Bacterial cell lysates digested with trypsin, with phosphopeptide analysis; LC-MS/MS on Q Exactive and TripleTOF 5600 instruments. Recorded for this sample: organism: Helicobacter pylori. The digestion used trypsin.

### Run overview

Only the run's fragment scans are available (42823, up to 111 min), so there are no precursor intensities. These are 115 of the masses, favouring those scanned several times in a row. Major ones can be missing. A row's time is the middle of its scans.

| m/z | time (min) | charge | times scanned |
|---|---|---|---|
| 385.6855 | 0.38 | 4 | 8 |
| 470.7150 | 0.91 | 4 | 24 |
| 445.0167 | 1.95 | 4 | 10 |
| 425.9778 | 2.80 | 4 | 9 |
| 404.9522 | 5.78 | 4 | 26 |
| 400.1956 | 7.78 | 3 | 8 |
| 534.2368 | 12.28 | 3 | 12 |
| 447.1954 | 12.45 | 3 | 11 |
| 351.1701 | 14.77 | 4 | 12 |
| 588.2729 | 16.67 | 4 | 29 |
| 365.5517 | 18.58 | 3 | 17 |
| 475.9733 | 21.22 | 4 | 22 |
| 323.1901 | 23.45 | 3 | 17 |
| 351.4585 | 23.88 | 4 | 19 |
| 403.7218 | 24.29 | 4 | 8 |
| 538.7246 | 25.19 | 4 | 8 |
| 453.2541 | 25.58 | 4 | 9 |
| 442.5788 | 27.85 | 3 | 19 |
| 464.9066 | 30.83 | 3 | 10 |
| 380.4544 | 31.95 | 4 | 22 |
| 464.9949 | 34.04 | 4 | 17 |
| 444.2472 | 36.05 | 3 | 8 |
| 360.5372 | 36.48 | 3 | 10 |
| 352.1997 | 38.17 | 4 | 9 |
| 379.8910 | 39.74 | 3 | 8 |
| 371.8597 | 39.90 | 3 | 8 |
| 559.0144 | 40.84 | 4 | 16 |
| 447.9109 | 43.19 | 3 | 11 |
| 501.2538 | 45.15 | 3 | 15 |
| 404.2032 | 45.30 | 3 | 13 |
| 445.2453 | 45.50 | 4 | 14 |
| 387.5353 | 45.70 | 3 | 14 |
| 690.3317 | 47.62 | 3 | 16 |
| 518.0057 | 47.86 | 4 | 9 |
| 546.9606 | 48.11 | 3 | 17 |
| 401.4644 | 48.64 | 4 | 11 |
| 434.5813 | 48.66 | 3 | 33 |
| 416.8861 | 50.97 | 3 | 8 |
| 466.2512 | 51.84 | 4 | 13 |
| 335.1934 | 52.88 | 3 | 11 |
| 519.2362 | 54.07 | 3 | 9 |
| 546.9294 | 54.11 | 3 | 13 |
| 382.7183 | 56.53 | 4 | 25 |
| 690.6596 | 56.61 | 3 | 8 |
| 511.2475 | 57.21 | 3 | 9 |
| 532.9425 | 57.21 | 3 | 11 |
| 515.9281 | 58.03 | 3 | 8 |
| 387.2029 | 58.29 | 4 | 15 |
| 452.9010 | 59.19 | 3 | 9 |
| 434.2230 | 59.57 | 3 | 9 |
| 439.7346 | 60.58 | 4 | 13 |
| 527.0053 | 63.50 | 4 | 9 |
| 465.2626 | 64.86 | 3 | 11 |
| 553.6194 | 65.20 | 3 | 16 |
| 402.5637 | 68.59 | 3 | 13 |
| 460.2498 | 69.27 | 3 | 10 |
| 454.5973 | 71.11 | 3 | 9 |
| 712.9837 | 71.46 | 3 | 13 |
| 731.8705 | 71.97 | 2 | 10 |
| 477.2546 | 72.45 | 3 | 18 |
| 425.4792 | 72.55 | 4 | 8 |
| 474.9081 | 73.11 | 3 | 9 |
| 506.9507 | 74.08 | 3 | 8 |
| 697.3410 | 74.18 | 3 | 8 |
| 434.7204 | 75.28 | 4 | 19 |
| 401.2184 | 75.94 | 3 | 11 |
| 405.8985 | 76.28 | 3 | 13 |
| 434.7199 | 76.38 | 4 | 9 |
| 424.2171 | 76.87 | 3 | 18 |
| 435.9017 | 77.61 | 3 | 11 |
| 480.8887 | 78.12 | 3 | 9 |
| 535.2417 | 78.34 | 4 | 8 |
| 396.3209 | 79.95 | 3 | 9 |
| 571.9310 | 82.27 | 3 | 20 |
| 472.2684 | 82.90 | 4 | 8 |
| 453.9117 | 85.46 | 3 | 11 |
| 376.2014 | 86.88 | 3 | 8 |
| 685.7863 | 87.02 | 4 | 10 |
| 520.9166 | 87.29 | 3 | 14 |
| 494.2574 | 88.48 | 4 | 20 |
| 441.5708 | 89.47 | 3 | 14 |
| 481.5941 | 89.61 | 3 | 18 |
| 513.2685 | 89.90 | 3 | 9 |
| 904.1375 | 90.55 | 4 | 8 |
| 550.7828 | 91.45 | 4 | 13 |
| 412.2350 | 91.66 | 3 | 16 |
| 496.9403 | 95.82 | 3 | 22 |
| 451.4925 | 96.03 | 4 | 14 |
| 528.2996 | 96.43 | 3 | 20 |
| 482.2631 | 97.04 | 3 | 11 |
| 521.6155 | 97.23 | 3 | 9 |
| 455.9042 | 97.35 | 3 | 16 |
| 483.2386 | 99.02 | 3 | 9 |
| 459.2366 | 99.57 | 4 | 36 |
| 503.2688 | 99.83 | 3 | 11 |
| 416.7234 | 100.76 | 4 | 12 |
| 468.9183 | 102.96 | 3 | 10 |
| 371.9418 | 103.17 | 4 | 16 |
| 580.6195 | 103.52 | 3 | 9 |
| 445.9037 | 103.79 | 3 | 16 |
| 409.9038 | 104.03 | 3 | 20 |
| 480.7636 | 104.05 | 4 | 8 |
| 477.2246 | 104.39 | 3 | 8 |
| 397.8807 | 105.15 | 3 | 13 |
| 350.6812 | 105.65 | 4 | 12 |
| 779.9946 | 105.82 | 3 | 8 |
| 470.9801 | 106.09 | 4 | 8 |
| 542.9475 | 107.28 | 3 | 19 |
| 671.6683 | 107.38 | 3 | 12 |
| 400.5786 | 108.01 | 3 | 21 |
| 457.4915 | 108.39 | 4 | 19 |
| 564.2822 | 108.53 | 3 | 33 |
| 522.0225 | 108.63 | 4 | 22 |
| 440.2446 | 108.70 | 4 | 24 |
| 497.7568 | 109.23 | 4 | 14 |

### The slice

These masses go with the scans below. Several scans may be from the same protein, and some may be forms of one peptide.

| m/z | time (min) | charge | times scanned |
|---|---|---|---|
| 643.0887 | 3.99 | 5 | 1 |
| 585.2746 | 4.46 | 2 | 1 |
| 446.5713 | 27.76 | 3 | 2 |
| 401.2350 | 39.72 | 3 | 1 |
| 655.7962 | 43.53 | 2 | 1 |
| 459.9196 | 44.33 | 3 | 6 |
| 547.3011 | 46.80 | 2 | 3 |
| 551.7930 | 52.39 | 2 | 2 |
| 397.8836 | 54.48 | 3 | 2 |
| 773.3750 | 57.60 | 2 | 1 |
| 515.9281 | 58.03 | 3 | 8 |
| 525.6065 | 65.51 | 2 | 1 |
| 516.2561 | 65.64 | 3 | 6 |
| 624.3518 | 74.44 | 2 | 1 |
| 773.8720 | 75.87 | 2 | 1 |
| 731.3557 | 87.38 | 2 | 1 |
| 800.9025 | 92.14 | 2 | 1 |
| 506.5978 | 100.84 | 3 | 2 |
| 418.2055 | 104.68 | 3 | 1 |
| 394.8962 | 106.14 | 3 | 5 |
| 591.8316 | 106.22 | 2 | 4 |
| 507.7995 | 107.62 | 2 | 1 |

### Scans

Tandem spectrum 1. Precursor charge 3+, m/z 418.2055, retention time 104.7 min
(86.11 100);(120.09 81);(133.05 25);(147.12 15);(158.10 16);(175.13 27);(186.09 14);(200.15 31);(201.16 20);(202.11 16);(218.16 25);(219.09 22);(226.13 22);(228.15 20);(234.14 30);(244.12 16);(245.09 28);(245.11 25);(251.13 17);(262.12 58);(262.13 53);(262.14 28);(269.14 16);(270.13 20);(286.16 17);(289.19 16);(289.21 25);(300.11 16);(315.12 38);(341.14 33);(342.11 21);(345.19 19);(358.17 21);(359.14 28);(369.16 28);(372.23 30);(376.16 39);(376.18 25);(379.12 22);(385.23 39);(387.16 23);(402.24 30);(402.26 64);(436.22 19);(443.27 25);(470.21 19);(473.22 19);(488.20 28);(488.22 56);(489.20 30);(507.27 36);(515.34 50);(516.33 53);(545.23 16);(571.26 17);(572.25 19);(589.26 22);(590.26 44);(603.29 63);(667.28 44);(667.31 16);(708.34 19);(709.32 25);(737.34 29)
Annotation:
289.19 y3
436.22 y4
667.28 y6
262.12 b2
376.16 b3
473.22 b4
603.29 y6-CH4SO
245.09 b2-NH3
Proposed sequence: NFNPLC(+57.02)AM(+15.99)AAK
Assignment confidence: tentative
Other contenders: NFNPLC(+57.02)AMASK, speculative
Another sequence also explains some of the peaks.
From: Succinyl-CoA:3-ketoacid coenzyme A transferase subunit A (scoA, P56006), if the peptide is right

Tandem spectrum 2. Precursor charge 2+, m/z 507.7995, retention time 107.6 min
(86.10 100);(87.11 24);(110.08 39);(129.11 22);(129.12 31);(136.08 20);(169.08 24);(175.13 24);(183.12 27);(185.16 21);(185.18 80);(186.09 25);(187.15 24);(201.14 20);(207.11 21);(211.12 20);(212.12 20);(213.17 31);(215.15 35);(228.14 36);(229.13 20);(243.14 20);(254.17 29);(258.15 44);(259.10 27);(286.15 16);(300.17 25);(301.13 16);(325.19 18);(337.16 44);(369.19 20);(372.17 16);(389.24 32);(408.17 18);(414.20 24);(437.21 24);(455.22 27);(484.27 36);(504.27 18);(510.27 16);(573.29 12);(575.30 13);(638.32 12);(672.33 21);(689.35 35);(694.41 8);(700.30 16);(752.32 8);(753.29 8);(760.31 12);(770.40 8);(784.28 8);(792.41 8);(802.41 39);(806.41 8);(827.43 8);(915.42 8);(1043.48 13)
Annotation:
389.24 y3
504.27 y4
575.30 y5
689.35 y6
672.33 y6-NH3
Proposed sequence: LVLNADLEK
Assignment confidence: fair
From: SAM-dependent methyltransferase (RGC63_04170, A0AAW9KKV5), if the peptide is right

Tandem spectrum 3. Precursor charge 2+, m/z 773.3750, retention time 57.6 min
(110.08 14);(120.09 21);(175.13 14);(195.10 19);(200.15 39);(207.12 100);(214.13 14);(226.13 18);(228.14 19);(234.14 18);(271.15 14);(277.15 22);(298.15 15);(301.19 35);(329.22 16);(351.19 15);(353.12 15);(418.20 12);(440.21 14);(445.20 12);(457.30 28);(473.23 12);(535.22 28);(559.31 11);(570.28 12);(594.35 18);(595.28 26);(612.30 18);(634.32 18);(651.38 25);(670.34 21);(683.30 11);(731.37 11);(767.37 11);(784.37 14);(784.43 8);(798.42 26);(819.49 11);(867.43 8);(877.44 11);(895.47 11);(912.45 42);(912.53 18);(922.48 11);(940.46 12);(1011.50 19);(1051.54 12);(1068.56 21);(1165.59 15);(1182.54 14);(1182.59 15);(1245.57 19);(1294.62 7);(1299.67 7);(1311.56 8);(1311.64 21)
Annotation:
301.19 y3
457.30 y4
594.35 y5
651.38 y6
1068.56 y10
1182.59 y11
1311.64 y12
535.22 b5
1245.57 b11
895.47 y8-NH3
1051.54 y10-NH3
1165.59 y11-NH3
1294.62 y12-NH3
207.12 a2
351.19 internal GHR
Proposed sequence: SFENGVNFGHRPGK
Assignment confidence: firm
From: Glutamine synthetase (glnA, A0A2T6RRA6)

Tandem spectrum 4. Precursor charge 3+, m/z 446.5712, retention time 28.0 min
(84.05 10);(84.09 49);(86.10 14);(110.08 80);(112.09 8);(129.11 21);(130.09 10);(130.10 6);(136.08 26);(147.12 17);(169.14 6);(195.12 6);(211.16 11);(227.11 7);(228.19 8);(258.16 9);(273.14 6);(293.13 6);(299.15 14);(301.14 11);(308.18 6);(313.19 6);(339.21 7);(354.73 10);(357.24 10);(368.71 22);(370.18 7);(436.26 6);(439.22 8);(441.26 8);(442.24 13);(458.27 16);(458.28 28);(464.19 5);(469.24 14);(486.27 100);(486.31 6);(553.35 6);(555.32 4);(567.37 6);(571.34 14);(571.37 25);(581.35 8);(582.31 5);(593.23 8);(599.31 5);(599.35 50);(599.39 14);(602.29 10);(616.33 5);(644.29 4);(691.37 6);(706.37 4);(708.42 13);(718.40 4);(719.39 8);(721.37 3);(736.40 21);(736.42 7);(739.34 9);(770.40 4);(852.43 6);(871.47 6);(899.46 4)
Annotation:
439.22 y3
602.29 y4
739.34 y5
370.18 y5++
852.43 y6
486.27 b4
599.35 b5
736.42 b6
368.71 b6++
899.46 b7
339.21 b3-H2O
469.24 b4-NH3
581.35 b5-H2O
582.31 b5-NH3
718.40 b6-H2O
719.39 b6-NH3
708.42 a6
464.19 internal HYY
Proposed sequence: RVTELHYYEK
Assignment confidence: good
From: 4-hydroxy-tetrahydrodipicolinate synthase (dapA, A0A7K1NYU9)

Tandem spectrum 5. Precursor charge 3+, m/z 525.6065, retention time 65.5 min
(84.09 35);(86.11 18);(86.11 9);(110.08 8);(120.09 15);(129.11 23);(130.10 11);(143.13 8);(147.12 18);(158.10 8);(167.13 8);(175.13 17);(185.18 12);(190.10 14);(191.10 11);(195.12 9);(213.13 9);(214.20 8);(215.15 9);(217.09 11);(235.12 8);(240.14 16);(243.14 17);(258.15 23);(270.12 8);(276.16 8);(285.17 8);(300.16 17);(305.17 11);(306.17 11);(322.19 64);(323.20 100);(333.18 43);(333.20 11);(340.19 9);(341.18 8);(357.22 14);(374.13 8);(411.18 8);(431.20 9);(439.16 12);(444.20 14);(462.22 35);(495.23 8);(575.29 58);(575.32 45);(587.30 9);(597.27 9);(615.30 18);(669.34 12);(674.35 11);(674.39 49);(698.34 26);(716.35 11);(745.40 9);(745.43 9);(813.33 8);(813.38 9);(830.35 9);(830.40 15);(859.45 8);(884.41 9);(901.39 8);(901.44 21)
Annotation:
276.16 y2
333.18 y3
462.22 y4
575.29 y5
745.40 y7
859.45 y8
615.30 b5
716.35 b6
830.40 b7
901.44 b8
258.15 y2-H2O
444.20 y4-H2O
340.19 b3-NH3
235.12 b4-NH3++
698.34 b6-H2O
884.41 b8-NH3
Proposed sequence: KIDEETNAVLEGEK
Assignment confidence: firm
From: Dual-specificity RNA methyltransferase RlmN (rlmN, Q9ZJI4)

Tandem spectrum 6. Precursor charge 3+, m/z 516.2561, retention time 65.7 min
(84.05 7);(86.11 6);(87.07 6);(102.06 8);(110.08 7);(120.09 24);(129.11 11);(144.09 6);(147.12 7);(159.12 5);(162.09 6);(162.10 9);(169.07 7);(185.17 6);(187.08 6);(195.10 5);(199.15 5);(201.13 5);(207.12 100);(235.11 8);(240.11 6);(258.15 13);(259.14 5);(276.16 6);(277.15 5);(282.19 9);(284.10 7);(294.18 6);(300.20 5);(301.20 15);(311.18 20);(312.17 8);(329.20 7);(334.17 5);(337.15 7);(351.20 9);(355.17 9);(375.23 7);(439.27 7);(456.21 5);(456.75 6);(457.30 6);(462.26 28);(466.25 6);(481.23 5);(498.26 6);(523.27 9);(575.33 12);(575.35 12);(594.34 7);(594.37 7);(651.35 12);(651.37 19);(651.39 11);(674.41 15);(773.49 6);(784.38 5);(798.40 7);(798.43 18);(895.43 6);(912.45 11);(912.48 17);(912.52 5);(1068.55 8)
Annotation:
594.34 y5
651.37 y6
798.43 y7
912.48 y8
456.75 y8++
1068.55 y10
235.11 b2
Proposed sequence: SFEDGVNFGHRPGK
Assignment confidence: good
From: Glutamine synthetase (glnA, A0A2T6RRA6) (or a close relative)

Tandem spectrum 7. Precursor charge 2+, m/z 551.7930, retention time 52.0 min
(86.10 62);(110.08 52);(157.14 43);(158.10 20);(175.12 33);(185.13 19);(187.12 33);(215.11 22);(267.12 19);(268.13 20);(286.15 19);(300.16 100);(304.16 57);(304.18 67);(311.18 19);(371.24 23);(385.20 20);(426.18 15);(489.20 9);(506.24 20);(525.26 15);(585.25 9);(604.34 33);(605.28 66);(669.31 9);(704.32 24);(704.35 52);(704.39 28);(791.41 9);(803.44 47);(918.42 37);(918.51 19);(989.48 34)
Annotation:
175.12 y1
304.16 y2
605.28 y5
704.35 y6
803.44 y7
989.48 y9
286.15 y2-H2O
489.20 y4-NH3
Proposed sequence: LADVVVSDER
Assignment confidence: firm
From: Sua5/YciO/YrdC/YwlC family protein (HGK51_04450, A0ABD7CCM4)

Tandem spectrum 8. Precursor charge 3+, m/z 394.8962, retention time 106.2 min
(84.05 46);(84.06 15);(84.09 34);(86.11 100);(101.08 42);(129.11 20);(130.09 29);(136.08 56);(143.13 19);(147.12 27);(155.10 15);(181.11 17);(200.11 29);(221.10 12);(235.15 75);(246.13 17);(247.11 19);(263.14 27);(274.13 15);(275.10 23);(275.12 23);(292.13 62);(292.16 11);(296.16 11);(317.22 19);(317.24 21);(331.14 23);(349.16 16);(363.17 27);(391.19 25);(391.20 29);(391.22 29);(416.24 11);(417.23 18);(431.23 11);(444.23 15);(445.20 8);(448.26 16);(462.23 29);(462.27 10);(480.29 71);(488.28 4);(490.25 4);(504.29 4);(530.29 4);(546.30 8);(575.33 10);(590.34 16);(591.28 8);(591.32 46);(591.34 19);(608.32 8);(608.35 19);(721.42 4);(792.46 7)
Annotation:
317.22 y3
480.29 y4
608.35 y5
721.42 y6
792.46 y7
263.14 b2
391.20 b3
462.23 b4
575.33 b5
591.32 y5-NH3
296.16 y5-NH3++
444.23 b4-H2O
Proposed sequence: VYQAIQYGIK
Assignment confidence: firm
From: Ribonuclease J (rnj, P56185)

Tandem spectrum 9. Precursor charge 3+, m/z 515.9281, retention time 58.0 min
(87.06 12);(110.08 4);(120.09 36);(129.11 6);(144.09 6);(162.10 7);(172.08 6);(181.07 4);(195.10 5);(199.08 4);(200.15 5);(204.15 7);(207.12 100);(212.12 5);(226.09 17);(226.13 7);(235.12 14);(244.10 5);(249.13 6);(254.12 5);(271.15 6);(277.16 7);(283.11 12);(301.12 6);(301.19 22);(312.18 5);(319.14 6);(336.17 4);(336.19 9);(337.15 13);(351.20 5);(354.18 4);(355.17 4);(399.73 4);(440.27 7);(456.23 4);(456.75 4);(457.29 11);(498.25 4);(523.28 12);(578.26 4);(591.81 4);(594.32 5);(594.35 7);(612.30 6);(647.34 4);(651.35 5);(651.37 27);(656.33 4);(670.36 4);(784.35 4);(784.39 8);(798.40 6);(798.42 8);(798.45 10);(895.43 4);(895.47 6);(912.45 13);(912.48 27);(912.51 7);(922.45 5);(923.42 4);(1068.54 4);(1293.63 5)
The same neutral mass as scan 3, at another charge and at about the same time. The peaks in common include scan 3's y3, y4, y5 and y6.
Annotation:
301.19 y3
457.29 y4
594.35 y5
651.37 y6
798.45 y7
399.73 y7++
912.48 y8
456.75 y8++
591.81 y11++
656.33 y12++
440.27 y4-NH3
895.47 y8-NH3
1293.63 y12-H2O
129.11 R immonium
Proposed sequence: SFENGVNFGHRPGK
Assignment confidence: firm
From: Glutamine synthetase (glnA, A0A2T6RRA6)

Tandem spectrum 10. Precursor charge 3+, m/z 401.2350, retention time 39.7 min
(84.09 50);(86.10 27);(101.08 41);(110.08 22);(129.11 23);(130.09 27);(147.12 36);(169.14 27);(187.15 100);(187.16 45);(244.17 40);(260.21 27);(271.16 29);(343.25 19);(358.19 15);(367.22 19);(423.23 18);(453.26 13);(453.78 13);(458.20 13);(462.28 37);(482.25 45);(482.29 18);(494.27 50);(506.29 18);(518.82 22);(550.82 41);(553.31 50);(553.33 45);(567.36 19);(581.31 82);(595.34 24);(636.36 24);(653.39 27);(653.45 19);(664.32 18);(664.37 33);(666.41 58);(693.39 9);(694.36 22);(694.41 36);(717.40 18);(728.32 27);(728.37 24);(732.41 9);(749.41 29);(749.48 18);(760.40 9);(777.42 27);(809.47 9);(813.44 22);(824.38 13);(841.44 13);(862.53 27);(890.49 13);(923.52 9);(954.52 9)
Annotation: none
Proposed sequence: no confident match

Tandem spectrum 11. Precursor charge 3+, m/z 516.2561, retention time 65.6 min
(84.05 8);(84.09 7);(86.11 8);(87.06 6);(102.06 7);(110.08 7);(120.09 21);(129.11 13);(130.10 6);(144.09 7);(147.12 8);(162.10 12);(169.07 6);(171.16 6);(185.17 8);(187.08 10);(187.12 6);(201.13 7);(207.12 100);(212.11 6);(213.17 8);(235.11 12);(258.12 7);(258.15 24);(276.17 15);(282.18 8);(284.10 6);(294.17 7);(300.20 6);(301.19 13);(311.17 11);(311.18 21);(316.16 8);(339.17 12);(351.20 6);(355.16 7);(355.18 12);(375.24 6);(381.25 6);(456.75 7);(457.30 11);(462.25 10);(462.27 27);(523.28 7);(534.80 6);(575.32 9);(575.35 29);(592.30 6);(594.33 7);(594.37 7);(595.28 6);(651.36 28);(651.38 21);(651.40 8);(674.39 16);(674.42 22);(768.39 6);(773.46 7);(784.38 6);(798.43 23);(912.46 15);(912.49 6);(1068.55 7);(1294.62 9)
The same precursor as scan 6 and at about the same time. Shared peaks include that scan's y6, y7, y8, y8++ and y10.
Annotation:
457.30 y4
651.36 y6
798.43 y7
912.49 y8
456.75 y8++
1068.55 y10
534.80 y10++
592.30 y11++
1294.62 y12-H2O
Proposed sequence: SFEDGVNFGHRPGK
Assignment confidence: good
From: Glutamine synthetase (glnA, A0A2T6RRA6) (or a close relative)

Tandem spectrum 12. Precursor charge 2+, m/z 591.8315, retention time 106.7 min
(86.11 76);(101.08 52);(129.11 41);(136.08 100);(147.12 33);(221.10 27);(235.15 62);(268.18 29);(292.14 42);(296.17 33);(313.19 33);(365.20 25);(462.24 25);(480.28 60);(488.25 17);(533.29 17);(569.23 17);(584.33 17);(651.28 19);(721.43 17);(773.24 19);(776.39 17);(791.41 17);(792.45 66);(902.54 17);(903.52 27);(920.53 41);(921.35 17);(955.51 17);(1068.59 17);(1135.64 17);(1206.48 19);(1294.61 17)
The same neutral mass as scan 8, in a different charge state. Shared peaks include scan 8's b4, y4, y6 and y7.
Annotation:
480.28 y4
721.43 y6
792.45 y7
920.53 y8
462.24 b4
296.17 y5-NH3++
903.52 y8-NH3
235.15 a2
Proposed sequence: VYQAIQYGIK
Assignment confidence: good
From: Ribonuclease J (rnj, P56185)

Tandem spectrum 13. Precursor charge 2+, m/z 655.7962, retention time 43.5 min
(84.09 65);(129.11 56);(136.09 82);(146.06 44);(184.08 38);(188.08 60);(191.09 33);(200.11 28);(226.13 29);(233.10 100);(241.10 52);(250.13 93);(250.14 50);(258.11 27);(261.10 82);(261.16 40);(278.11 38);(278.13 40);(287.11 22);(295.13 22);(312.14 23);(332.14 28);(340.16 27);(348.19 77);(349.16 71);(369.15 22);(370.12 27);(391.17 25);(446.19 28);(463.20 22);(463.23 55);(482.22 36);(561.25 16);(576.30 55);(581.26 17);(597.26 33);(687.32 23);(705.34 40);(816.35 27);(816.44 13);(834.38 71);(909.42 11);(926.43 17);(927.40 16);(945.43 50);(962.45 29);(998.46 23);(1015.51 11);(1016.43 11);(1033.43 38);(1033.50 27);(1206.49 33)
Annotation:
261.16 y2
348.19 y3
463.23 y4
576.30 y5
705.34 y6
834.38 y7
962.45 y8
1033.50 y9
278.11 b2
349.16 b3
446.19 y4-NH3
687.32 y6-H2O
945.43 y8-NH3
1033.43 b9-NH3
250.13 a2
Proposed sequence: NYAQEELDSNK
Assignment confidence: firm
From: Ribonuclease J (rnj, P56185)

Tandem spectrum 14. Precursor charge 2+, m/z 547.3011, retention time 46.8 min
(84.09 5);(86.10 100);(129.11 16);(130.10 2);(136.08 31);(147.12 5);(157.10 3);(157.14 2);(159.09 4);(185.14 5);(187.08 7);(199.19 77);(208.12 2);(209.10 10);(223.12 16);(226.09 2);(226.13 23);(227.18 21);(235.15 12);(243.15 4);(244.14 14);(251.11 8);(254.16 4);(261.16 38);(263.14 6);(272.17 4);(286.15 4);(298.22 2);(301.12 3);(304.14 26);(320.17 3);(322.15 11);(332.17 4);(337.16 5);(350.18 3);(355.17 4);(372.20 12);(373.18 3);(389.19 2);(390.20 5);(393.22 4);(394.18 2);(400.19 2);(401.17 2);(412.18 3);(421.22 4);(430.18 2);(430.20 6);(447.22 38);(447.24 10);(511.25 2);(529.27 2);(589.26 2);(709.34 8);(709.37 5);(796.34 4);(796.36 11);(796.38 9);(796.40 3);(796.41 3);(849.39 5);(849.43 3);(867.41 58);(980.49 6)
Annotation:
390.20 y3
447.22 y4
709.34 y6
796.38 y7
867.41 y8
980.49 y9
373.18 y3-NH3
529.27 y5-NH3
849.43 y8-H2O
Proposed sequence: IIASYVGENK
Assignment confidence: firm
From: Succinyl-CoA:3-ketoacid coenzyme A transferase subunit A (scoA, P56006)

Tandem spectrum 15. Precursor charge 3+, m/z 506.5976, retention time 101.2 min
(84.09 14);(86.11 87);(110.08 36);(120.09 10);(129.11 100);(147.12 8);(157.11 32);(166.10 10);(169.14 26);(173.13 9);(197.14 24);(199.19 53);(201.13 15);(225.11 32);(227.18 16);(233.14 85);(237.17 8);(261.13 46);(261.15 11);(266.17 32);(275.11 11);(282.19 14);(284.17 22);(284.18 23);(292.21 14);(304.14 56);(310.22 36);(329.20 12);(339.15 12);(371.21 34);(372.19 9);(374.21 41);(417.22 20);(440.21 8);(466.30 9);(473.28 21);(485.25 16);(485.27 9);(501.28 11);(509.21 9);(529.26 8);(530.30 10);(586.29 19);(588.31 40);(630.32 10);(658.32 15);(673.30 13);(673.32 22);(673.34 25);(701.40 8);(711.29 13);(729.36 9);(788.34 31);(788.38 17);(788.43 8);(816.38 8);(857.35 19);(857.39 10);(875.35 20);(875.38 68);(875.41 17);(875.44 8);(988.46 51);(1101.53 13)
Annotation:
284.17 y2
371.21 y3
485.25 y4
586.29 y5
673.32 y6
788.34 y7
875.38 y8
988.46 y9
1101.53 y10
304.14 b3
417.22 b4
530.30 b5
374.21 internal M(+15.99)LL
Proposed sequence: GVM(+15.99)LLLSDSTNSHK
Assignment confidence: firm
From: Ribonuclease J (rnj, P56185)
Probably co-isolated: DRTGVEASLDIQGR (3+, m/z 506.27): y4 473.28, y5 588.31, b6 658.32, b7 729.36

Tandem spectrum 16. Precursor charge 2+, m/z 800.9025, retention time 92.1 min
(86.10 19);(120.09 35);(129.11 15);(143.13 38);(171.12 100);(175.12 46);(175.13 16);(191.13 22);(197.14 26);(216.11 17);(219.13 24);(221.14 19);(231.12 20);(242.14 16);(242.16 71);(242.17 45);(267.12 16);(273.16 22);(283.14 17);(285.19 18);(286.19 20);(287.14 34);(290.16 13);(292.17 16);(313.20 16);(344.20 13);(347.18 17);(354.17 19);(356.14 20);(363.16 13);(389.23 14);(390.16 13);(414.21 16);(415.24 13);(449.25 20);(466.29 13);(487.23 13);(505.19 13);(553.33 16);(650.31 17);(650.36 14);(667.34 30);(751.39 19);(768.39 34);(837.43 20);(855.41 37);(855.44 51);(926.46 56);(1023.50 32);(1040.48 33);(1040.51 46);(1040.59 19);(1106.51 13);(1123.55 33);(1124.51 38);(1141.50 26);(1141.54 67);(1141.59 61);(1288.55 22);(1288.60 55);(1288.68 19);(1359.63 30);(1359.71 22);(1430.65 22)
Annotation:
175.12 y1
466.29 y3
768.39 y6
855.44 y7
926.46 y8
1040.51 y9
1141.54 y10
1288.60 y11
449.25 y3-NH3
837.43 y7-H2O
1023.50 y9-NH3
1123.55 y10-H2O
363.16 internal FTN
390.16 internal STNS
Proposed sequence: GLAAFTNASTNSYKR
Assignment confidence: firm
From: Glutamine synthetase (glnA, A0A2T6RRA6)

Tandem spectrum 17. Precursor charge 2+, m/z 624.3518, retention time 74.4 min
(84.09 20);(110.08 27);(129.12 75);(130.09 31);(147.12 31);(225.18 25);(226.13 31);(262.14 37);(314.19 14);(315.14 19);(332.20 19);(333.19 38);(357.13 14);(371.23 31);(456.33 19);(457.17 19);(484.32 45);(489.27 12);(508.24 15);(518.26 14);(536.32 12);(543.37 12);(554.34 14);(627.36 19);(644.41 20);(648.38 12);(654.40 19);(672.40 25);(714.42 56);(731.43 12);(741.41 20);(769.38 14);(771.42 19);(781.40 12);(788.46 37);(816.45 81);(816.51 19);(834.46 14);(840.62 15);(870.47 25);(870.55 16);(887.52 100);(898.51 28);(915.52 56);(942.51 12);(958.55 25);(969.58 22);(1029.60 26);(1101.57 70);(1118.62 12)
Annotation:
262.14 y2
489.27 y5
371.23 b3
484.32 b4
672.40 b6
816.45 b8
915.52 b9
1101.57 b11
654.40 b6-H2O
898.51 b9-NH3
129.12 a1
456.33 a4
644.41 a6
788.46 a8
887.52 a9
Proposed sequence: RITISTSGVADK
Assignment confidence: firm
From: Dual-specificity RNA methyltransferase RlmN (rlmN, Q9ZJI4)

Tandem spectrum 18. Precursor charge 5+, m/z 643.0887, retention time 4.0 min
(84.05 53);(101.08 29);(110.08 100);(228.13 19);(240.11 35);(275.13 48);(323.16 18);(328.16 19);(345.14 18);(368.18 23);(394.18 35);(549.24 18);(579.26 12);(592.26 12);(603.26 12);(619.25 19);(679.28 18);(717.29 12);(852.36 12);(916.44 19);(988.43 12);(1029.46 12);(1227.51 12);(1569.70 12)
Annotation: none
Proposed sequence: not identified

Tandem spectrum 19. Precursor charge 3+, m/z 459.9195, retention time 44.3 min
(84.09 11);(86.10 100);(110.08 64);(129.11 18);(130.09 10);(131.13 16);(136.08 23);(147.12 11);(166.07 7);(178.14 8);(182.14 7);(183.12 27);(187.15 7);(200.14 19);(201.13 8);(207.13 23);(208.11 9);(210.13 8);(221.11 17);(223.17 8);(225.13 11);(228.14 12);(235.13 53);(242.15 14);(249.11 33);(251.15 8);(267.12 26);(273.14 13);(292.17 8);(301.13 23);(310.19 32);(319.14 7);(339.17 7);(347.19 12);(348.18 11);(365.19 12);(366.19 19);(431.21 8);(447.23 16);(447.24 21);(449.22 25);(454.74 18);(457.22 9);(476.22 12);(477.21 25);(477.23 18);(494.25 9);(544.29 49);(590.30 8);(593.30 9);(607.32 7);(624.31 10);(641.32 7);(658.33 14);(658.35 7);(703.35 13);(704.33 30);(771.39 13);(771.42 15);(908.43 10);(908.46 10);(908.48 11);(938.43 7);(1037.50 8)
Annotation:
447.24 y3
544.29 y4
658.33 y5
771.42 y6
908.48 y7
454.74 y7++
1037.50 y8
242.15 b2
607.32 b5
641.32 y5-NH3
624.31 y10-NH3++
590.30 b5-NH3
Proposed sequence: IQVEHLNPHYK
Assignment confidence: firm
From: Ribonuclease J (rnj, P56185)

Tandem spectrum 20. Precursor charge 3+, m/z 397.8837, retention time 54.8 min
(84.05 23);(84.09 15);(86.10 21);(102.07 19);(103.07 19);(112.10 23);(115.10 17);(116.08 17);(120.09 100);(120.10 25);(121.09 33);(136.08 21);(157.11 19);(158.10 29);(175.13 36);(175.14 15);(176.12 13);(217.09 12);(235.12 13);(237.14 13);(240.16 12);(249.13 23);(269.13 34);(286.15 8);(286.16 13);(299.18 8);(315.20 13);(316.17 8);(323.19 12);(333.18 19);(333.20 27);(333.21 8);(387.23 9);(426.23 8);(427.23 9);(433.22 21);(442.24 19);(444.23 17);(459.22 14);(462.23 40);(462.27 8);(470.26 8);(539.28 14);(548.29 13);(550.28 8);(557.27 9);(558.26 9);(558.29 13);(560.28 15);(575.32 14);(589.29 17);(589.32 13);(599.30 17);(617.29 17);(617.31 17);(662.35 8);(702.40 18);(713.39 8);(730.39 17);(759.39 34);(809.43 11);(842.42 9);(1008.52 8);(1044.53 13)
Annotation:
333.18 y3
462.23 y4
575.32 y5
662.35 y6
759.39 y7
1044.53 y9
433.22 b3
617.31 b5
730.39 b6
558.29 y5-NH3
599.30 b5-H2O
249.13 a2
Proposed sequence: FERPSLESAR
Assignment confidence: firm
From: Dual-specificity RNA methyltransferase RlmN (rlmN, Q9ZJI4)

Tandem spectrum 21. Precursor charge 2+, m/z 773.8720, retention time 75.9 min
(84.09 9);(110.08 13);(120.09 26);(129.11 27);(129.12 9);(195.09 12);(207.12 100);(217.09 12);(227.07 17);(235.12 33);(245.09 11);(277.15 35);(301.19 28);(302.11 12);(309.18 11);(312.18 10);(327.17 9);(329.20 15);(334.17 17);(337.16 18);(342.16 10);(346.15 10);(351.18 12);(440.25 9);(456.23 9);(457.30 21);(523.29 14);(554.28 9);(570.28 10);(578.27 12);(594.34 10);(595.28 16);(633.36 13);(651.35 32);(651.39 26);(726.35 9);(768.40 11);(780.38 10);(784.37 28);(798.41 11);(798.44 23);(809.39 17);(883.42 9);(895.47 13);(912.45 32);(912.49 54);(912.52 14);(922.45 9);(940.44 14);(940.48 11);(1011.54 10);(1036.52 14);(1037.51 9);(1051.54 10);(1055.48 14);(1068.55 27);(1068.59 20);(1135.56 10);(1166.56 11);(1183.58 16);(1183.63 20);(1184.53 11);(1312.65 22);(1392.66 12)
The same neutral mass as scan 6, in a different charge state, but 10 min later. The peaks in common include scan 6's y5, y7, y8 and y10.
Annotation:
594.34 y5
651.35 y6
798.44 y7
912.49 y8
1011.54 y9
1068.55 y10
1183.58 y11
1312.65 y12
440.25 y4-NH3
1051.54 y10-NH3
1166.56 y11-NH3
217.09 b2-H2O
Proposed sequence: SFEDGVNFGHRPGK
Assignment confidence: firm
From: Glutamine synthetase (glnA, A0A2T6RRA6) (or a close relative)

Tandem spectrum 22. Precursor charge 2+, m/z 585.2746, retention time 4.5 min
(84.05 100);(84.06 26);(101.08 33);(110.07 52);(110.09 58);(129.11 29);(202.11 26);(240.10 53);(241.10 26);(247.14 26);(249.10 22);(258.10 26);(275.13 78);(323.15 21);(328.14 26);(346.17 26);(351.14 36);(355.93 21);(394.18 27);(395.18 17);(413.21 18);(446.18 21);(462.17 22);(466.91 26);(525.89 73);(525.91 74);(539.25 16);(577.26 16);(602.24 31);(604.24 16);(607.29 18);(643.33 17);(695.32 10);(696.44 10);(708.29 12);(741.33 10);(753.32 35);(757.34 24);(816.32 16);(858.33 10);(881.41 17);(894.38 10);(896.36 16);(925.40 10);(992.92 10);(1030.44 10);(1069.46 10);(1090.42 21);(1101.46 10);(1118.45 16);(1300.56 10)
Annotation: none
Proposed sequence: not identified

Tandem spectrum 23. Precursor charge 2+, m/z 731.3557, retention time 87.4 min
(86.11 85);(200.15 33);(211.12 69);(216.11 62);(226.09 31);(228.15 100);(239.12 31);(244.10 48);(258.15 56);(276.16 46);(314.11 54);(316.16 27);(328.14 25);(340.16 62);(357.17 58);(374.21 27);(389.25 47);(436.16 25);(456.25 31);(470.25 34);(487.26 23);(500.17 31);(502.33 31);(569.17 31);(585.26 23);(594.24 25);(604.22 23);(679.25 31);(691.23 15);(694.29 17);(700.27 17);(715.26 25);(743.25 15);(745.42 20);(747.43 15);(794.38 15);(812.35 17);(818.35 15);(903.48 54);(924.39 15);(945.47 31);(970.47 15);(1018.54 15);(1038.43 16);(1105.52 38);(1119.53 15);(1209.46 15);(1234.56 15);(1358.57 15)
Annotation:
276.16 y2
389.25 y3
502.33 y4
745.42 y6
903.48 y8
1105.52 y10
1234.56 y11
357.17 b3
258.15 y2-H2O
700.27 b7-NH3
Proposed sequence: LNESDGTNELLEK
Assignment confidence: firm
From: DNA processing protein DprA (dprA, A0A377RM32)

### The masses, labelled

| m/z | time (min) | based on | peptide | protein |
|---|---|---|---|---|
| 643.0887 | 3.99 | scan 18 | unlabelled | - |
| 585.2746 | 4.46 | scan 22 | unlabelled | - |
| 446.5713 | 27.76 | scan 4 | RVTELHYYEK | dapA |
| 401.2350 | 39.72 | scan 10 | unlabelled | - |
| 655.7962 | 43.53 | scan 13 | NYAQEELDSNK | rnj |
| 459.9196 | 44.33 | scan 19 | IQVEHLNPHYK | rnj |
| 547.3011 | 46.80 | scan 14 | IIASYVGENK | scoA |
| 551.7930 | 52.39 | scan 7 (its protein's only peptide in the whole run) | LADVVVSDER | Sua5/YciO/YrdC/YwlC family protein (A0ABD7CCM4) (rests on one peptide) |
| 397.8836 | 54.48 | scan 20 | FERPSLESAR | rlmN |
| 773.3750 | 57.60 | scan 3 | SFENGVNFGHRPGK | glnA |
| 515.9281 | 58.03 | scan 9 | SFENGVNFGHRPGK | glnA |
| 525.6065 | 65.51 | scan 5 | KIDEETNAVLEGEK | rlmN |
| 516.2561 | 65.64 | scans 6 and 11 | SFEDGVNFGHRPGK | glnA (or a close relative) |
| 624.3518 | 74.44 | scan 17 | RITISTSGVADK | rlmN |
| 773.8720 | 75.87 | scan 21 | SFEDGVNFGHRPGK | glnA (or a close relative) |
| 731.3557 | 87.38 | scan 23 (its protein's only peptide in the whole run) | LNESDGTNELLEK | dprA (rests on one peptide) |
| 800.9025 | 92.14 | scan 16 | GLAAFTNASTNSYKR | glnA |
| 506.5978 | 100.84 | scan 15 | GVM(+15.99)LLLSDSTNSHK | rnj |
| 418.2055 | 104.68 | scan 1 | NFNPLC(+57.02)AM(+15.99)AAK (uncertain) | scoA, if the peptide is right |
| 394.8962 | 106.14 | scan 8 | VYQAIQYGIK | rnj |
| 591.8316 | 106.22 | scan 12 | VYQAIQYGIK | rnj |
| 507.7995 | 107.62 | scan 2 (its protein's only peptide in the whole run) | LVLNADLEK (uncertain) | SAM-dependent methyltransferase (A0AAW9KKV5), if the peptide is right (rests on one peptide) |

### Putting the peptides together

- Scans 3, 6, 9, 11, 16 and 21: 3 peptides of Glutamine synthetase (glnA, A0A2T6RRA6). These scans cover residues 173-186 and 317-331 of its 481 residues. 1 of the peptides could also come from a close relative.
- Scans 5, 17 and 20: 3 peptides of Dual-specificity RNA methyltransferase RlmN (rlmN, Q9ZJI4). These scans cover residues 99-112, 199-210 and 309-318 of its 357 residues.
- Scans 8, 12, 13, 15 and 19: 4 peptides of Ribonuclease J (rnj, P56185). These scans cover residues 80-90, 122-132, 322-335 and 372-381 of its 689 residues.